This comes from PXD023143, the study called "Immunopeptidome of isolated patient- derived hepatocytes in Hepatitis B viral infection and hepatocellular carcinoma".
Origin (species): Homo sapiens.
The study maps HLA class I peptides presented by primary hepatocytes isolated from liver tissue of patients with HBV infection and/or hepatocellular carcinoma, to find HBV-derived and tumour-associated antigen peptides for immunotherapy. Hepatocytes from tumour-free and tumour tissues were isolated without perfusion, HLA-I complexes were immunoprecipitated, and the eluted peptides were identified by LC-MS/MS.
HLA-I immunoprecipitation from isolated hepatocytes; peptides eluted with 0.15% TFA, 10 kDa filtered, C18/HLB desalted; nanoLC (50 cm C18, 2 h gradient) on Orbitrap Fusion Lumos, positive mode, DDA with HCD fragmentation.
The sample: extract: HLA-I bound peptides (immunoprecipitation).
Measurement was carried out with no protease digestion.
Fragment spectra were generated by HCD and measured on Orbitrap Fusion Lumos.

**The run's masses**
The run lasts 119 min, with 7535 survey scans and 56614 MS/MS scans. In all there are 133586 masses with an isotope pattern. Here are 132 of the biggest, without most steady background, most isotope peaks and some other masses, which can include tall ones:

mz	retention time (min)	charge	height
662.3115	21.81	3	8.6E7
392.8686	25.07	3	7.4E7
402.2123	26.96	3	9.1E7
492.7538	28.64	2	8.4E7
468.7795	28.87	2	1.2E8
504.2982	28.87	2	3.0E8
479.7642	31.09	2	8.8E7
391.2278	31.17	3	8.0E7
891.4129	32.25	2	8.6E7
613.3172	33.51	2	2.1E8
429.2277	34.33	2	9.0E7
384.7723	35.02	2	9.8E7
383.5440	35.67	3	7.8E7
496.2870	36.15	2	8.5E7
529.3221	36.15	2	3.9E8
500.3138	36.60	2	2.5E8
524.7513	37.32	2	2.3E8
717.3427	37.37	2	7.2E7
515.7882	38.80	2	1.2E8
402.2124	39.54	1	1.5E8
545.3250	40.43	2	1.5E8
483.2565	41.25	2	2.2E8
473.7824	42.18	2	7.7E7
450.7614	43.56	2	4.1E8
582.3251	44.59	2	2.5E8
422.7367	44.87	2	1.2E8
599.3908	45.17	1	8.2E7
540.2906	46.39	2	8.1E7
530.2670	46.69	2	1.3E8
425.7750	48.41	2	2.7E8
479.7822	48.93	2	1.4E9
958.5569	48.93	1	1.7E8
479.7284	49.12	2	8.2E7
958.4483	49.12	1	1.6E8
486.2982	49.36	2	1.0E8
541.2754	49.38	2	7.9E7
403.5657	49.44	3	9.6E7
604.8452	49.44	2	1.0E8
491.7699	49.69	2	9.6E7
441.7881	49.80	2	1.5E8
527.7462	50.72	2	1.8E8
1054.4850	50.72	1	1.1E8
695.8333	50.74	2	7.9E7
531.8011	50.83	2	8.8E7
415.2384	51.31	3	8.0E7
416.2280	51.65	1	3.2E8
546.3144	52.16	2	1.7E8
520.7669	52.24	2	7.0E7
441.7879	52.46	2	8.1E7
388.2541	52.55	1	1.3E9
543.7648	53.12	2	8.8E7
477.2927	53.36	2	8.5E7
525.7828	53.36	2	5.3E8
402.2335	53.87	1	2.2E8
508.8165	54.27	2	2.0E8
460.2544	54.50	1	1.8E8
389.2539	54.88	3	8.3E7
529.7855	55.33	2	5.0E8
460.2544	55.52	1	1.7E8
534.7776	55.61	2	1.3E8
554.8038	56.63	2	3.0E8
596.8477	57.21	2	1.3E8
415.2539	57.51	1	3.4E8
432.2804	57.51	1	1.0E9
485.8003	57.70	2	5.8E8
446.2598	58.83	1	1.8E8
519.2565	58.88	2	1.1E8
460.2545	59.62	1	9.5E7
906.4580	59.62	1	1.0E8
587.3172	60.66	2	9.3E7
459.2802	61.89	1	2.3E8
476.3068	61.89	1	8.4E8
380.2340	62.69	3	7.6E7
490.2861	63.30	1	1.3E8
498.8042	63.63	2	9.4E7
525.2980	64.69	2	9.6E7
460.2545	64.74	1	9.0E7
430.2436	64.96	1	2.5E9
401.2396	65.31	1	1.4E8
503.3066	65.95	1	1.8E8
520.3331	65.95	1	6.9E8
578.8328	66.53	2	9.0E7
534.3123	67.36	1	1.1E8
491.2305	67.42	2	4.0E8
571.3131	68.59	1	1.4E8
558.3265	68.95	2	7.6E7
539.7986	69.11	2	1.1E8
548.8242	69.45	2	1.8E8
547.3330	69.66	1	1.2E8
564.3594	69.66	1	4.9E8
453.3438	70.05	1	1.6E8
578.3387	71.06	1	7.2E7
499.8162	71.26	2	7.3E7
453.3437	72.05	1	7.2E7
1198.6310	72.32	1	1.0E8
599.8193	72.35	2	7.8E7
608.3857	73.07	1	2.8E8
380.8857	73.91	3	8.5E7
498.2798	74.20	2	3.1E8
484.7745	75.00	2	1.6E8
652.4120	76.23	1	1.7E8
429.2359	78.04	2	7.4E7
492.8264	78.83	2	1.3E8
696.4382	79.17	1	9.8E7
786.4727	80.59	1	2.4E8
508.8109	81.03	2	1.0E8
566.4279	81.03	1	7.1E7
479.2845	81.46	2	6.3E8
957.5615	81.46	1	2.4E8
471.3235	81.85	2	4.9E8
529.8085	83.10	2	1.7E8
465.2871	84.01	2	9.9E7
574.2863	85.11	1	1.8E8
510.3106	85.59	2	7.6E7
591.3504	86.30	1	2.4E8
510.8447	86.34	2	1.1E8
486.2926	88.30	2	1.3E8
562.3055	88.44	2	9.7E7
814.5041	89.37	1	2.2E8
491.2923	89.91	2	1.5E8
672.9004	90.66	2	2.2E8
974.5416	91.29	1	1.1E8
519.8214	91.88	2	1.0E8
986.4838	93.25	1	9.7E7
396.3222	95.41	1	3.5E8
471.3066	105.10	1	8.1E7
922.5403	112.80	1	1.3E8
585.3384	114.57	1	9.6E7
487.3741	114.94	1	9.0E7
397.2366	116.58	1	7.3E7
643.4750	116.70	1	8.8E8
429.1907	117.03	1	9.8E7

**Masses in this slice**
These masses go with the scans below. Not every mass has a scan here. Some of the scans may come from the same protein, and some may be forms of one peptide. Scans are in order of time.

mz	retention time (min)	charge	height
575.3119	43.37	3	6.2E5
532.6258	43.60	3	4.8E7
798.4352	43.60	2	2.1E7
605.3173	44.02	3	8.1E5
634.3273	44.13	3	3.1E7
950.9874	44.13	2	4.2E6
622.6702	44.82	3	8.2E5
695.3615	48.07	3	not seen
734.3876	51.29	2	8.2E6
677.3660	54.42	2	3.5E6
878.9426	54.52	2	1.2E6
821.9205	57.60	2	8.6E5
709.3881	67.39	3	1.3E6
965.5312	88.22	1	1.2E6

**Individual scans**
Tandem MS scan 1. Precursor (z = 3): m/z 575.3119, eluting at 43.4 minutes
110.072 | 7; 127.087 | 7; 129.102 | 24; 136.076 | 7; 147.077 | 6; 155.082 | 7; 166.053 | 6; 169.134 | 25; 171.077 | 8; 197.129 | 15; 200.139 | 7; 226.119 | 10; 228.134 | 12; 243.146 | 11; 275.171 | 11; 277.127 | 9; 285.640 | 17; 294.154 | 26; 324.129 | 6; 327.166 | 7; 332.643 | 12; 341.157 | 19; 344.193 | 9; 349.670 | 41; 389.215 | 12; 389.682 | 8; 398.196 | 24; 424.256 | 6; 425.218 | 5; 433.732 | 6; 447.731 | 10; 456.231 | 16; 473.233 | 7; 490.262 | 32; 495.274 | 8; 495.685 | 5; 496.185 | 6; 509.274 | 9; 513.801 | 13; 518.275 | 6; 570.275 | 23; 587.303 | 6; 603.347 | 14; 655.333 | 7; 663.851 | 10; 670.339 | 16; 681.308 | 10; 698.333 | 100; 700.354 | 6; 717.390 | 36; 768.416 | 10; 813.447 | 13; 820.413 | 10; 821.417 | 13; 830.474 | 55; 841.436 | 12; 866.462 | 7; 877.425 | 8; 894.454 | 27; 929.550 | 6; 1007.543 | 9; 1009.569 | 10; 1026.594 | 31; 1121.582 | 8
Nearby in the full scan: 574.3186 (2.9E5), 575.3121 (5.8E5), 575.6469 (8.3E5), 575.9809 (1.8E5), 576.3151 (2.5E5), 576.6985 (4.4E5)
Match: NRGQNQPVLNITNKQ (secure)
Fragment assignments: 147.08 (y1 +Q) | 275.17 (y2 +K) | 389.22 (y3 +N) | 490.26 (y4 +T) | 603.35 (y5 +I) | 717.39 (y6 +N) | 830.47 (y7 +L) | 929.55 (y8 +V) | 1026.59 (y9 +P) | 513.80 (y9^2+) | 456.23 (b4) | 570.28 (b5 +N) | 285.64 (b5^2+) | 698.33 (b6 +Q) | 349.67 (b6^2+) | 398.20 (b7^2+ +P) | 894.45 (b8 +V) | 447.73 (b8^2+) | 1007.54 (b9 +L) | 1121.58 (b10 +N) | 473.23 (y4-NH3) | 813.45 (y7-NH3) | 1009.57 (y9-NH3) | 277.13 (b5-NH3^2+) | 681.31 (b6-NH3) | 341.16 (b6-NH3^2+) | 389.68 (b7-NH3^2+) | 877.43 (b8-NH3) | 670.34 (a6) | 866.46 (a8) | 169.13 (internal-PV-CO) | 197.13 (internal-PV) | 200.14 (internal-LN-CO) | 226.12 (internal-QP) | 228.13 (internal-LN) | 243.15 (internal-NK) | 344.19 (internal-TNK) | 424.26 (internal-PVLN)

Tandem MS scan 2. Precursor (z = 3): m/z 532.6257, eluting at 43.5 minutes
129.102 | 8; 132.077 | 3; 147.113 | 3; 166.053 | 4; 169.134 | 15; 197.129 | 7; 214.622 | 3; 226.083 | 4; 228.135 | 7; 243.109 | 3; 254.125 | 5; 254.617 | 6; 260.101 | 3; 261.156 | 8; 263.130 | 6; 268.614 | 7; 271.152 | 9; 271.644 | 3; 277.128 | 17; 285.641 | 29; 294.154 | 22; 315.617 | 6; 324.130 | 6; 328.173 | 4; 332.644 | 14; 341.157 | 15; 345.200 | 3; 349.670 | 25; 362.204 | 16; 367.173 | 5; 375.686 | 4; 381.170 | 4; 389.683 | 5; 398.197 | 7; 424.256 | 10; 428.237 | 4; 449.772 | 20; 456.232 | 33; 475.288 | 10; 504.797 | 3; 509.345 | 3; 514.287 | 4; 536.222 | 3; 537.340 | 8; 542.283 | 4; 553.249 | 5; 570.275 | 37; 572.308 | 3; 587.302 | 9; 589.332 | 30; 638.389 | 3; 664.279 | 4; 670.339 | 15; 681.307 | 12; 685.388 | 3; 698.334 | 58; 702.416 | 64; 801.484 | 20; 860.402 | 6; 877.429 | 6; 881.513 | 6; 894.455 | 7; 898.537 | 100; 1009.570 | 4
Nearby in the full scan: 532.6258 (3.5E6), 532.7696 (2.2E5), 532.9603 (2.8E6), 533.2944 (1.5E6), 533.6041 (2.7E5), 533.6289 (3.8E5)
Against scan 1, the neutral mass is about 128.06 Da lighter. Shared peaks include scan 1's b4, b5, b5^2+, b6, b6^2+, b7^2+ and b8. Moved by the same mass: scan 1's y2 to 147.11 (y1 here), y3 to 261.16 (y2 here), y4 to 362.20 (y3 here), y5 to 475.29 (y4 here), y6 to 589.33 (y5 here).
Match: NRGQNQPVLNITNK (secure)
Fragment assignments: 147.11 (y1 +K) | 261.16 (y2 +N) | 362.20 (y3 +T) | 475.29 (y4 +I) | 589.33 (y5 +N) | 702.42 (y6 +L) | 801.48 (y7 +V) | 898.54 (y8 +P) | 449.77 (y8^2+) | 271.15 (b2 +NR) | 328.17 (b3 +G) | 456.23 (b4 +Q) | 570.28 (b5 +N) | 285.64 (b5^2+) | 698.33 (b6 +Q) | 349.67 (b6^2+) | 398.20 (b7^2+ +P) | 894.46 (b8 +V) | 129.10 (y1-H2O) | 572.31 (y5-NH3) | 685.39 (y6-NH3) | 881.51 (y8-NH3) | 1009.57 (y9-NH3) | 504.80 (y9-H2O^2+) | 254.13 (b2-NH3) | 553.25 (b5-NH3) | 277.13 (b5-NH3^2+) | 681.31 (b6-NH3) | 341.16 (b6-NH3^2+) | 389.68 (b7-NH3^2+) | 877.43 (b8-NH3) | 428.24 (a4) | 542.28 (a5) | 670.34 (a6) | 169.13 (internal-PV-CO) | 197.13 (internal-PV) | 228.14 (internal-LN) | 243.11 (internal-QN) | 424.26 (internal-PVLN) | 537.34 (internal-PVLNI) | 638.39 (internal-PVLNIT)

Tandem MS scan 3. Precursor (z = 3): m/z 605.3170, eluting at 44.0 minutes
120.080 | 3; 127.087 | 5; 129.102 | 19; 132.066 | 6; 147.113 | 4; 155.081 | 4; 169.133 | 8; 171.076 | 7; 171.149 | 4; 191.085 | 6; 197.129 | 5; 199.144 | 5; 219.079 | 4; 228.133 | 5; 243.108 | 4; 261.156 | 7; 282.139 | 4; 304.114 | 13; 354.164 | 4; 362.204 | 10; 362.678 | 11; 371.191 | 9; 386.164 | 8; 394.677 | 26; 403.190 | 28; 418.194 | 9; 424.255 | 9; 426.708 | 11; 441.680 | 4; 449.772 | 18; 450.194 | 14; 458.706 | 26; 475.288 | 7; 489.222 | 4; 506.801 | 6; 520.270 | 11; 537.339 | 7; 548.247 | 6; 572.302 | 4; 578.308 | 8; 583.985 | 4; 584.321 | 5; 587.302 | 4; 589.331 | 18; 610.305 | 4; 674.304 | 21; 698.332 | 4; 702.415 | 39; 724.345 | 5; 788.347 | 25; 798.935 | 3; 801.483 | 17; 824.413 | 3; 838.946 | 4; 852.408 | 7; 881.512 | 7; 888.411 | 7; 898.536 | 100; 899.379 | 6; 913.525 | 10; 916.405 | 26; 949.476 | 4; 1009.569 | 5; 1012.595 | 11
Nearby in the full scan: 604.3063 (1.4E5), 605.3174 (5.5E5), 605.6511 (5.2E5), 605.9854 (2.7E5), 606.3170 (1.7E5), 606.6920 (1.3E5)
Compared with scan 2, this peptide measures about 218.07 Da heavier. Recurring here: that scan's y2, y3, y4, y5, y6, y7, y8 and y8^2+. Moved by the same mass, divided by the ion's charge: scan 2's b2 to 489.22 (b4 here), b4 to 674.30 (b6 here), b5 to 788.35 (b7 here), b5^2+ to 394.68 (b7^2+ here), b6 to 916.41 (b8 here).
Match: M[+15.9949]ANRGQNQPVLNITNK (secure)
Fragment assignments: 147.11 (y1 +K) | 261.16 (y2 +N) | 362.20 (y3 +T) | 475.29 (y4 +I) | 589.33 (y5 +N) | 702.42 (y6 +L) | 801.48 (y7 +V) | 898.54 (y8 +P) | 449.77 (y8^2+) | 219.08 (b2 +M[+15.9949]A) | 489.22 (b4 +NR) | 674.30 (b6 +GQ) | 788.35 (b7 +N) | 394.68 (b7^2+) | 916.41 (b8 +Q) | 458.71 (b8^2+) | 129.10 (y1-H2O) | 572.30 (y5-NH3) | 881.51 (y8-NH3) | 1009.57 (y9-NH3) | 155.08 (b2-CH4SO) | 610.31 (b6-CH4SO) | 724.35 (b7-CH4SO) | 386.16 (b7-NH3^2+) | 852.41 (b8-CH4SO) | 899.38 (b8-NH3) | 450.19 (b8-NH3^2+) | 191.09 (a2) | 888.41 (a8) | 583.99 (parent-CH4SO^3+) | 169.13 (internal-PV-CO) | 197.13 (internal-PV) | 228.13 (internal-LN) | 243.11 (internal-QN) | 424.26 (internal-PVLN) | 537.34 (internal-PVLNI) | 584.32 (parent-CH4SO^3+ isotope)

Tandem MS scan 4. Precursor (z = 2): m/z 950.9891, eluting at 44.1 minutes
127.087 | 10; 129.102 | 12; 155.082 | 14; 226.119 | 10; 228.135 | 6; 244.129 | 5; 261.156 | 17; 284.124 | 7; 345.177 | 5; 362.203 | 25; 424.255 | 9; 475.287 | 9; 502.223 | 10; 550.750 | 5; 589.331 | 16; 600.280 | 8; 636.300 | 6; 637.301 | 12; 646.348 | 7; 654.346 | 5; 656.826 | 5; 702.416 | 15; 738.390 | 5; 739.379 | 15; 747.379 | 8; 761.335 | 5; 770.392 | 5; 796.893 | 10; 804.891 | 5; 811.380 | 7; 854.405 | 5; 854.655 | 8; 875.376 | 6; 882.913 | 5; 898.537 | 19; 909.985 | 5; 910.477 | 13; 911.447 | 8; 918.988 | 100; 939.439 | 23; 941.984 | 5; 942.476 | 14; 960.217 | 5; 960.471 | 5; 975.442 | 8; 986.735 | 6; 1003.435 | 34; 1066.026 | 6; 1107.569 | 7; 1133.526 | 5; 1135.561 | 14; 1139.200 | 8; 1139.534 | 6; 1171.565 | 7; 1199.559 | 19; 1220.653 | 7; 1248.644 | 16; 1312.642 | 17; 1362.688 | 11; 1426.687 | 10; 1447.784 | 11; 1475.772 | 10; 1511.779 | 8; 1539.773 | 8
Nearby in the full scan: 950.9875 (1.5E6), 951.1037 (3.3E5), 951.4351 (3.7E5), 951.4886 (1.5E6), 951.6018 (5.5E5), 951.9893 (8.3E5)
Against scan 3, the neutral mass is about 87.03 Da heavier. The peaks in common include scan 3's y2, y3, y4, y5, y6 and y8. Shifted by that mass, divided by the ion's charge: scan 3's b6 to 761.34 (b7 here), b7 to 875.38 (b8 here), b8 to 1003.44 (b9 here), b8^2+ to 502.22 (b9^2+ here).
Match: SM[+15.9949]ANRGQNQPVLNITNK (secure)
Fragment assignments: 261.16 (y2 +NK) | 362.20 (y3 +T) | 475.29 (y4 +I) | 589.33 (y5 +N) | 702.42 (y6 +L) | 898.54 (y8 +PV) | 761.34 (b7) | 875.38 (b8 +N) | 1003.44 (b9 +Q) | 502.22 (b9^2+) | 550.75 (b10^2+ +P) | 1199.56 (b11 +V) | 600.28 (b11^2+) | 1312.64 (b12 +L) | 656.83 (b12^2+) | 1426.69 (b13 +N) | 1539.77 (b14 +I) | 770.39 (b14^2+) | 129.10 (y1-H2O) | 244.13 (y2-NH3) | 345.18 (y3-NH3) | 811.38 (b8-CH4SO) | 939.44 (b9-CH4SO) | 1135.56 (b11-CH4SO) | 1248.64 (b12-CH4SO) | 1362.69 (b13-CH4SO) | 1475.77 (b14-CH4SO) | 975.44 (a9) | 1171.57 (a11) | 1511.78 (a14) | 918.99 (parent-CH4SO^2+) | 941.98 (parent-H2O^2+) | 942.48 (parent-NH3^2+) | 424.26 (internal-PVLN)

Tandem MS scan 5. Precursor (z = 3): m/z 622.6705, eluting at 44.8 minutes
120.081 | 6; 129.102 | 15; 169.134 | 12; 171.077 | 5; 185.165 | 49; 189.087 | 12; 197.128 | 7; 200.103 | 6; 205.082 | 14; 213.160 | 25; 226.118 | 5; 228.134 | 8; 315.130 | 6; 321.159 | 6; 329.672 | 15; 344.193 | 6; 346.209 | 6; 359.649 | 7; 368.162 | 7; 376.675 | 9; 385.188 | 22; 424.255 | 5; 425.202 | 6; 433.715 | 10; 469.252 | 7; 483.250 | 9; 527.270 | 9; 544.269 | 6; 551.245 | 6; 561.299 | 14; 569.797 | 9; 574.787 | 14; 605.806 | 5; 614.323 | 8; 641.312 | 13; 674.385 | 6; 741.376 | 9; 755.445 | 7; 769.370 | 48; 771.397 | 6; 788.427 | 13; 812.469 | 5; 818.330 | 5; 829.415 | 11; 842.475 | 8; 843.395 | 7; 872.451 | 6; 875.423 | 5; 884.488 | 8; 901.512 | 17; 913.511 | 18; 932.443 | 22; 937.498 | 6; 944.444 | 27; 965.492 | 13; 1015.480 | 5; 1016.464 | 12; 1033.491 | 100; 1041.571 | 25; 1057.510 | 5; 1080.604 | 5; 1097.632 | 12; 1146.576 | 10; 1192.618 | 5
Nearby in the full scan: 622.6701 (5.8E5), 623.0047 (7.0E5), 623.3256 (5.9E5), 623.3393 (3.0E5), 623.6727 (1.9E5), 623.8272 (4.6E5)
Match: ANRGQNQPVLNITNKQA (secure)
Fragment assignments: 346.21 (y3 +KQA) | 561.30 (y5 +TN) | 674.39 (y6 +I) | 788.43 (y7 +N) | 901.51 (y8 +L) | 1097.63 (y10 +PV) | 527.27 (b5) | 641.31 (b6 +N) | 321.16 (b6^2+) | 769.37 (b7 +Q) | 385.19 (b7^2+) | 433.72 (b8^2+ +P) | 965.49 (b9 +V) | 483.25 (b9^2+) | 1192.62 (b11 +LN) | 200.10 (y2-H2O) | 544.27 (y5-NH3) | 771.40 (y7-NH3) | 884.49 (y8-NH3) | 1080.60 (y10-NH3) | 376.68 (b7-NH3^2+) | 425.20 (b8-NH3^2+) | 741.38 (a7) | 937.50 (a9) | 344.19 (internal-TNK) | 424.26 (internal-PVLN)
Likely also present: VLTGDRISAQDA, charge 2, m/z 623.33; its peaks: 205.08 (y2) | 213.16 (b2) | 755.45 (b7) | 842.48 (b8) | 875.42 (y8) | 913.51 (b9) | 932.44 (y9) | 1033.49 (y10) | 1041.57 (b10) | 1146.58 (y11)

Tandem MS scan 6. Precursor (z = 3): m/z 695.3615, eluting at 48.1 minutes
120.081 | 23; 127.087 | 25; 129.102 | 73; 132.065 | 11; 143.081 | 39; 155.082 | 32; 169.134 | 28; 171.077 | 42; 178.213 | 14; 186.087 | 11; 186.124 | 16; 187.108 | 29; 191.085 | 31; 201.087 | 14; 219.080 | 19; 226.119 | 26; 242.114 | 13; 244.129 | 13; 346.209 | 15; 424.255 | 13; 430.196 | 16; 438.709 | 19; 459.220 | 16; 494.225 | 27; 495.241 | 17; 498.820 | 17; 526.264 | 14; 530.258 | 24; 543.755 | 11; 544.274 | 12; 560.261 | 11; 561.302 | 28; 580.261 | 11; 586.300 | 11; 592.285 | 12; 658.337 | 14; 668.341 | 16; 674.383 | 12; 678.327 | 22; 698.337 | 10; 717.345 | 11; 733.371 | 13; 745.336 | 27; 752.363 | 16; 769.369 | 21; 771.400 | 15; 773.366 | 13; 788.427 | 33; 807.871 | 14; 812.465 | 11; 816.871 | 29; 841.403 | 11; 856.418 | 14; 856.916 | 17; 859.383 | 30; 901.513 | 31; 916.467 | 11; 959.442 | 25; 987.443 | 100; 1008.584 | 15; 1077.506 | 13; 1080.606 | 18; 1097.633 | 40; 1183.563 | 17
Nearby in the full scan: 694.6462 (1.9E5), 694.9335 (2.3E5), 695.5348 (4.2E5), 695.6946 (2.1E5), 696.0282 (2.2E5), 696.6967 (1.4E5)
Compared with scan 5, the neutral mass is about 218.07 Da heavier. Recurring here: that scan's y3, y5, y6, y7, y8 and y10. Moved by the same mass, divided by the ion's charge: scan 5's b5 to 745.34 (b7 here), b6 to 859.38 (b8 here), b6^2+ to 430.20 (b8^2+ here), b7 to 987.44 (b9 here), b7^2+ to 494.23 (b9^2+ here).
Match: SMANRGQNQPVLNITNKQA (secure)
Fragment assignments: 346.21 (y3 +KQA) | 561.30 (y5 +TN) | 674.38 (y6 +I) | 788.43 (y7 +N) | 901.51 (y8 +L) | 1097.63 (y10 +PV) | 219.08 (b2 +SM) | 560.26 (b5 +ANR) | 745.34 (b7 +GQ) | 859.38 (b8 +N) | 430.20 (b8^2+) | 987.44 (b9 +Q) | 494.23 (b9^2+) | 1183.56 (b11 +PV) | 592.29 (b11^2+) | 201.09 (y2-NH3) | 544.27 (y5-NH3) | 771.40 (y7-NH3) | 1080.61 (y10-NH3) | 191.09 (a2) | 717.35 (a7) | 959.44 (a9) | 424.26 (internal-PVLN)

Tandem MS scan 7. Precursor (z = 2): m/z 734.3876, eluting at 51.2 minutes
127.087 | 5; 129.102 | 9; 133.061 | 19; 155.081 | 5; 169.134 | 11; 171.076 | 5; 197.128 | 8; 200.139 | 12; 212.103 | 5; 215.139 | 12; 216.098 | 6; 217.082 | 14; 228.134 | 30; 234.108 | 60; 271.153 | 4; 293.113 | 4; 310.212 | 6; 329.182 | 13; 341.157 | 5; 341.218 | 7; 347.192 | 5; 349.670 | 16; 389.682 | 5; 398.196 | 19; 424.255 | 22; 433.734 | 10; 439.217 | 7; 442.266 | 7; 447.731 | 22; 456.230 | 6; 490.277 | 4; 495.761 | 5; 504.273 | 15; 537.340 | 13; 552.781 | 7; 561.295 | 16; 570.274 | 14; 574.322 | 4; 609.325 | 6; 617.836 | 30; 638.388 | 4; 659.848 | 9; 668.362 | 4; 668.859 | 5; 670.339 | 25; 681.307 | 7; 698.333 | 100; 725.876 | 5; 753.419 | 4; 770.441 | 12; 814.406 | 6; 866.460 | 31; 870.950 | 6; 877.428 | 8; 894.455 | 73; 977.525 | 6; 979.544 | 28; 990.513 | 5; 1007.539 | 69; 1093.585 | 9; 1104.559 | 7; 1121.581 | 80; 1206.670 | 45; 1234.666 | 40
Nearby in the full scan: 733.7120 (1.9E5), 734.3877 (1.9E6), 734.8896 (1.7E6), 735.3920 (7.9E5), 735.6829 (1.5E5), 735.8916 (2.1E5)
Relative to scan 2, this peptide measures about 128.09 Da lighter. Shared peaks include scan 2's b2, b4, b5, b6, b6^2+, b7^2+ and b8. Shifted by that mass: scan 2's y2 to 133.06 (y1 here), y3 to 234.11 (y2 here), y4 to 347.19 (y3 here), y6 to 574.32 (y5 here), y8 to 770.44 (y7 here).
Match: NRGQNQPVLNITN (secure)
Fragment assignments: 133.06 (y1 +N) | 234.11 (y2 +T) | 347.19 (y3 +I) | 574.32 (y5 +LN) | 770.44 (y7 +PV) | 271.15 (b2 +NR) | 456.23 (b4 +GQ) | 570.27 (b5 +N) | 698.33 (b6 +Q) | 349.67 (b6^2+) | 398.20 (b7^2+ +P) | 894.46 (b8 +V) | 447.73 (b8^2+) | 1007.54 (b9 +L) | 504.27 (b9^2+) | 1121.58 (b10 +N) | 561.30 (b10^2+) | 1234.67 (b11 +I) | 617.84 (b11^2+) | 668.36 (b12^2+ +T) | 216.10 (y2-H2O) | 217.08 (y2-NH3) | 329.18 (y3-H2O) | 753.42 (y7-NH3) | 681.31 (b6-NH3) | 341.16 (b6-NH3^2+) | 389.68 (b7-NH3^2+) | 877.43 (b8-NH3) | 439.22 (b8-NH3^2+) | 990.51 (b9-NH3) | 495.76 (b9-NH3^2+) | 1104.56 (b10-NH3) | 552.78 (b10-NH3^2+) | 609.33 (b11-NH3^2+) | 659.85 (b12-NH3^2+) | 670.34 (a6) | 866.46 (a8) | 979.54 (a9) | 1093.59 (a10) | 1206.67 (a11) | 725.88 (parent-NH3^2+) | 169.13 (internal-PV-CO) | 197.13 (internal-PV) | 200.14 (internal-LN-CO) | 215.14 (internal-IT) | 228.13 (internal-LN) | 310.21 (internal-PVL) | 341.22 (internal-LNI) | 424.26 (internal-PVLN) | 442.27 (internal-LNIT) | 537.34 (internal-PVLNI) | 638.39 (internal-PVLNIT) | 668.86 (b12^2+ isotope)

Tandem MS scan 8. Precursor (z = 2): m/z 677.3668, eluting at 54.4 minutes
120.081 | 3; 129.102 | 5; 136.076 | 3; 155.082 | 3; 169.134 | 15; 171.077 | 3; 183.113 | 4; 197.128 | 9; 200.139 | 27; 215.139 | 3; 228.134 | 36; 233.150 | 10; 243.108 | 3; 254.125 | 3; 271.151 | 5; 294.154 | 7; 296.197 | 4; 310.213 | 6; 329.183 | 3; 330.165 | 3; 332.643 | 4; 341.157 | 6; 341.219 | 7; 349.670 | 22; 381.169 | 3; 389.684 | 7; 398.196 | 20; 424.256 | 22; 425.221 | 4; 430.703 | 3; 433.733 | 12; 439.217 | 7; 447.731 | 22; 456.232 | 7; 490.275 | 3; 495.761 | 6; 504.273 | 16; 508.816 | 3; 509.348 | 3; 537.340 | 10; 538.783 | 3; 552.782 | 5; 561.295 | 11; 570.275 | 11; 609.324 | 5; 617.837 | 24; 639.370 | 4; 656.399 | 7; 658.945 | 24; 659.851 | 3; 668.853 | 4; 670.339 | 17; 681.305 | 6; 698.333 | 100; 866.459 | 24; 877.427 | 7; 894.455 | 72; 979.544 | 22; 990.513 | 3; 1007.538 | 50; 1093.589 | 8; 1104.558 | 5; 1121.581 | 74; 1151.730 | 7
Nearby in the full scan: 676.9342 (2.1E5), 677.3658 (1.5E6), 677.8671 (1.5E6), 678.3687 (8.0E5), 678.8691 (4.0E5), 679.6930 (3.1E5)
Against scan 7, the neutral mass is about 114.04 Da lighter. The peaks in common include scan 7's b7^2+, b8, b8^2+, b9, b9^2+, b10, b10^2+ and b11^2+. Shifted by that mass: scan 7's y3 to 233.15 (y2 here), y7 to 656.40 (y6 here).
Match: NRGQNQPVLNIT (secure)
Fragment assignments: 233.15 (y2 +IT) | 656.40 (y6) | 271.15 (b2 +NR) | 456.23 (b4 +GQ) | 570.28 (b5 +N) | 698.33 (b6 +Q) | 349.67 (b6^2+) | 398.20 (b7^2+ +P) | 894.46 (b8 +V) | 447.73 (b8^2+) | 1007.54 (b9 +L) | 504.27 (b9^2+) | 1121.58 (b10 +N) | 561.30 (b10^2+) | 617.84 (b11^2+ +I) | 215.14 (y2-H2O) | 329.18 (y3-H2O) | 330.17 (y3-NH3) | 639.37 (y6-NH3) | 254.13 (b2-NH3) | 681.31 (b6-NH3) | 341.16 (b6-NH3^2+) | 389.68 (b7-NH3^2+) | 877.43 (b8-NH3) | 439.22 (b8-NH3^2+) | 990.51 (b9-NH3) | 495.76 (b9-NH3^2+) | 1104.56 (b10-NH3) | 552.78 (b10-NH3^2+) | 609.32 (b11-NH3^2+) | 670.34 (a6) | 866.46 (a8) | 979.54 (a9) | 1093.59 (a10) | 668.85 (parent-NH3^2+) | 169.13 (internal-PV-CO) | 197.13 (internal-PV) | 200.14 (internal-LN-CO) | 228.13 (internal-LN) | 243.11 (internal-QN) | 310.21 (internal-PVL) | 341.22 (internal-LNI) | 424.26 (internal-PVLN) | 537.34 (internal-PVLNI)

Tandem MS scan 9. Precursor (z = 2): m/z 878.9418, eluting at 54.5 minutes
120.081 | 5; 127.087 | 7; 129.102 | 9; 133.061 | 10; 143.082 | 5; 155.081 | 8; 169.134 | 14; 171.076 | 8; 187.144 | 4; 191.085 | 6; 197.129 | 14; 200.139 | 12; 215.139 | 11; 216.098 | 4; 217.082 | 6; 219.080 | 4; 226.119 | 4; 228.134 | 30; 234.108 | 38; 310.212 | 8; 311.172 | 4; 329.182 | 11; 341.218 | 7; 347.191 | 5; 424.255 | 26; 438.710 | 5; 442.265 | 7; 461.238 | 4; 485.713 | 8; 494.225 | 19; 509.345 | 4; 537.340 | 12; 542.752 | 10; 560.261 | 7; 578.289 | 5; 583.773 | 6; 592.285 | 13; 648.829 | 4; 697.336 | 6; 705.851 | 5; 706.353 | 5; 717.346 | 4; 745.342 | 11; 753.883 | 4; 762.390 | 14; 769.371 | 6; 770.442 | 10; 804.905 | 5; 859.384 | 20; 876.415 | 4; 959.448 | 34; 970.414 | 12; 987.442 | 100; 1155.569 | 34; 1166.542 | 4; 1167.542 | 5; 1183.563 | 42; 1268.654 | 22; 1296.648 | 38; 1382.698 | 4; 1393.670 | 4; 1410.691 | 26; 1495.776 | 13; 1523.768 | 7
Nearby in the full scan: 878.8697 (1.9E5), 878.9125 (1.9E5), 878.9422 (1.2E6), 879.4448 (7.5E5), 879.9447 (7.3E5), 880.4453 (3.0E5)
Relative to scan 7, the neutral mass is about 289.11 Da heavier. Recurring here: scan 7's y1, y2, y3 and y7. Shifted by that mass, divided by the ion's charge: scan 7's b2 to 560.26 (b5 here), b4 to 745.34 (b7 here), b5 to 859.38 (b8 here), b6 to 987.44 (b9 here), b6^2+ to 494.23 (b9^2+ here).
Match: SMANRGQNQPVLNITN (secure)
Fragment assignments: 133.06 (y1 +N) | 234.11 (y2 +T) | 347.19 (y3 +I) | 461.24 (y4 +N) | 770.44 (y7 +PVL) | 219.08 (b2 +SM) | 560.26 (b5 +ANR) | 745.34 (b7 +GQ) | 859.38 (b8 +N) | 987.44 (b9 +Q) | 494.23 (b9^2+) | 542.75 (b10^2+ +P) | 1183.56 (b11 +V) | 592.29 (b11^2+) | 1296.65 (b12 +L) | 648.83 (b12^2+) | 1410.69 (b13 +N) | 705.85 (b13^2+) | 1523.77 (b14 +I) | 762.39 (b14^2+) | 216.10 (y2-H2O) | 217.08 (y2-NH3) | 329.18 (y3-H2O) | 970.41 (b9-NH3) | 485.71 (b9-NH3^2+) | 1166.54 (b11-NH3) | 583.77 (b11-NH3^2+) | 1393.67 (b13-NH3) | 697.34 (b13-NH3^2+) | 753.88 (b14-NH3^2+) | 191.09 (a2) | 717.35 (a7) | 959.45 (a9) | 1155.57 (a11) | 1268.65 (a12) | 1382.70 (a13) | 1495.78 (a14) | 169.13 (internal-PV-CO) | 187.14 (internal-IT-CO) | 197.13 (internal-PV) | 200.14 (internal-LN-CO) | 215.14 (internal-IT) | 226.12 (internal-QP) | 228.13 (internal-LN) | 310.21 (internal-PVL) | 341.22 (internal-LNI) | 424.26 (internal-PVLN) | 442.27 (internal-LNIT) | 537.34 (internal-PVLNI) | 706.35 (b13^2+ isotope) | 1167.54 (b11-NH3 isotope)

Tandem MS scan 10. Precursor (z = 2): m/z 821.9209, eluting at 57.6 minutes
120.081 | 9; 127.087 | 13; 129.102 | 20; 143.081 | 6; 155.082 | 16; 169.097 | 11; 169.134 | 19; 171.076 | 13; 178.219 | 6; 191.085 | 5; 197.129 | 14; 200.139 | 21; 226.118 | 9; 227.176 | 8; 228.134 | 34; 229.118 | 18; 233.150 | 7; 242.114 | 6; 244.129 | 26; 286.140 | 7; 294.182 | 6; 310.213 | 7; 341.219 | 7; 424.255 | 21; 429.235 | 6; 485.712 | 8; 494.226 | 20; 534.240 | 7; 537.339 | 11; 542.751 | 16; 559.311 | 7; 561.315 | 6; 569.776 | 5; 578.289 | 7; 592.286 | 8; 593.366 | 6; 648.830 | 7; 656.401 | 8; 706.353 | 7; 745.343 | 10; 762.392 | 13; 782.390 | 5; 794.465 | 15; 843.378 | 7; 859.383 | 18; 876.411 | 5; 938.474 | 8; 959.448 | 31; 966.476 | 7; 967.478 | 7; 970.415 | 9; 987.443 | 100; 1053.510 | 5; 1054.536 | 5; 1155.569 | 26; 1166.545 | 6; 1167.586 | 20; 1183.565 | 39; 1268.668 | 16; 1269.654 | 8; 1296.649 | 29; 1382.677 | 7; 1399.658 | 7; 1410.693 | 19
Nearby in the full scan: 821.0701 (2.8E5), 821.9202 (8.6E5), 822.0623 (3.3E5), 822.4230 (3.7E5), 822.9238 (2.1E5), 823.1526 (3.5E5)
Relative to scan 9, this peptide measures about 114.04 Da lighter. The peaks in common include scan 9's b9^2+, b10^2+, b11, b11^2+, b12, b12^2+, b13 and b14^2+. Moved by the same mass: that scan's y3 to 233.15 (y2 here), y7 to 656.40 (y6 here).
Match: SMANRGQNQPVLNIT (secure)
Fragment assignments: 233.15 (y2 +IT) | 656.40 (y6) | 745.34 (b7) | 859.38 (b8 +N) | 987.44 (b9 +Q) | 494.23 (b9^2+) | 542.75 (b10^2+ +P) | 1183.57 (b11 +V) | 592.29 (b11^2+) | 1296.65 (b12 +L) | 648.83 (b12^2+) | 1410.69 (b13 +N) | 762.39 (b14^2+ +I) | 970.42 (b9-NH3) | 485.71 (b9-NH3^2+) | 534.24 (b10-NH3^2+) | 1166.55 (b11-NH3) | 191.09 (a2) | 959.45 (a9) | 1155.57 (a11) | 310.21 (internal-PVL) | 341.22 (internal-LNI) | 424.26 (internal-PVLN) | 537.34 (internal-PVLNI)

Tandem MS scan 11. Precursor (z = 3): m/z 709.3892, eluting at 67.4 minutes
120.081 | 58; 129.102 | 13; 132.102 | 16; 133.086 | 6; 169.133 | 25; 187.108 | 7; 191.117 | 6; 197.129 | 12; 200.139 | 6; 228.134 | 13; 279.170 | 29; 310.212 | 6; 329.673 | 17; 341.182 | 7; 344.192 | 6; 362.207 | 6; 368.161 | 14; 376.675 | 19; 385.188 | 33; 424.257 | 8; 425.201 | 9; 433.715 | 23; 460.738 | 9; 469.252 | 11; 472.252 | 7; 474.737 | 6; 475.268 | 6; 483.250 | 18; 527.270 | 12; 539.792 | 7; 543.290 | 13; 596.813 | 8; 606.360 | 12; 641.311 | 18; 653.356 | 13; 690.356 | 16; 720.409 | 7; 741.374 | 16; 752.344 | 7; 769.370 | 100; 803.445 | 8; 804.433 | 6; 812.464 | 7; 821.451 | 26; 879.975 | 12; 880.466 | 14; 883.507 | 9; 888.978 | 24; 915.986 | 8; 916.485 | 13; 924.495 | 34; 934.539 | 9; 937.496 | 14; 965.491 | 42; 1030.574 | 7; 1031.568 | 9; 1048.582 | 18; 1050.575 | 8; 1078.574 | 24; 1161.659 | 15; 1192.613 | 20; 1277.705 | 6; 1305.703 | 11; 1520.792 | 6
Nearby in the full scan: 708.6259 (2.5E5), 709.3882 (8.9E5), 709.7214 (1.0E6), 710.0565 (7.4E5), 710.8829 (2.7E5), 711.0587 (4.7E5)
Relative to scan 5, this peptide measures about 260.16 Da heavier. The peaks in common include scan 5's b5, b6, b7, b7^2+, b8^2+, b9, b9^2+ and b11. Moved by the same mass: scan 5's y3 to 606.36 (y5 here), y5 to 821.45 (y7 here), y6 to 934.54 (y8 here), y7 to 1048.58 (y9 here), y8 to 1161.66 (y10 here).
Match: ANRGQNQPVLNITNKQAFI (secure)
Fragment assignments: 132.10 (y1 +I) | 279.17 (y2 +F) | 606.36 (y5 +KQA) | 720.41 (y6 +N) | 821.45 (y7 +T) | 934.54 (y8 +I) | 1048.58 (y9 +N) | 1161.66 (y10 +L) | 527.27 (b5) | 641.31 (b6 +N) | 769.37 (b7 +Q) | 385.19 (b7^2+) | 433.72 (b8^2+ +P) | 965.49 (b9 +V) | 483.25 (b9^2+) | 1078.57 (b10 +L) | 539.79 (b10^2+) | 1192.61 (b11 +N) | 596.81 (b11^2+) | 1305.70 (b12 +I) | 653.36 (b12^2+) | 1520.79 (b14 +TN) | 888.98 (b16^2+ +KQ) | 924.50 (b17^2+ +A) | 803.45 (y7-H2O) | 1030.57 (y9-H2O) | 752.34 (b7-NH3) | 376.68 (b7-NH3^2+) | 425.20 (b8-NH3^2+) | 474.74 (b9-NH3^2+) | 879.98 (b16-H2O^2+) | 880.47 (b16-NH3^2+) | 915.99 (b17-NH3^2+) | 741.37 (a7) | 937.50 (a9) | 1050.58 (a10) | 1277.71 (a12) | 169.13 (internal-PV-CO) | 197.13 (internal-PV) | 200.14 (internal-LN-CO) | 228.13 (internal-LN) | 310.21 (internal-PVL) | 344.19 (internal-TNK) | 424.26 (internal-PVLN) | 472.25 (internal-TNKQ) | 475.27 (internal-KQAF) | 120.08 (immonium F) | 916.49 (b17-NH3^2+ isotope)

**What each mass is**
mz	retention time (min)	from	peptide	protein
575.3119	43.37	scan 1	NRGQNQPVLNITNKQ	CPS1
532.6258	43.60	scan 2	NRGQNQPVLNITNK	CPS1
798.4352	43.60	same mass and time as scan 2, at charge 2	NRGQNQPVLNITNK	CPS1
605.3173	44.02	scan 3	M[+15.9949]ANRGQNQPVLNITNK	CPS1
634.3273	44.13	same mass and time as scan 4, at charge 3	SM[+15.9949]ANRGQNQPVLNITNK	CPS1
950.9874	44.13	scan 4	SM[+15.9949]ANRGQNQPVLNITNK	CPS1
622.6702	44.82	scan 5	ANRGQNQPVLNITNKQA	CPS1
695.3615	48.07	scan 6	SMANRGQNQPVLNITNKQA	CPS1
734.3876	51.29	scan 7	NRGQNQPVLNITN	CPS1
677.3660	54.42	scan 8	NRGQNQPVLNIT	CPS1
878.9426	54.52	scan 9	SMANRGQNQPVLNITN	CPS1
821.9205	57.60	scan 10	SMANRGQNQPVLNIT	CPS1
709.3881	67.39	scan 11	ANRGQNQPVLNITNKQAFI	CPS1
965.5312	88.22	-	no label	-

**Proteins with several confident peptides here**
- Scans 1, 2, 3, 4, 5, 6, 7, 8, 9, 10 and 11: 11 peptides of Carbamoyl-phosphate synthase [ammonia], mitochondrial (CPS1, P31327). These scans cover residues 312-332 of its 1500 residues.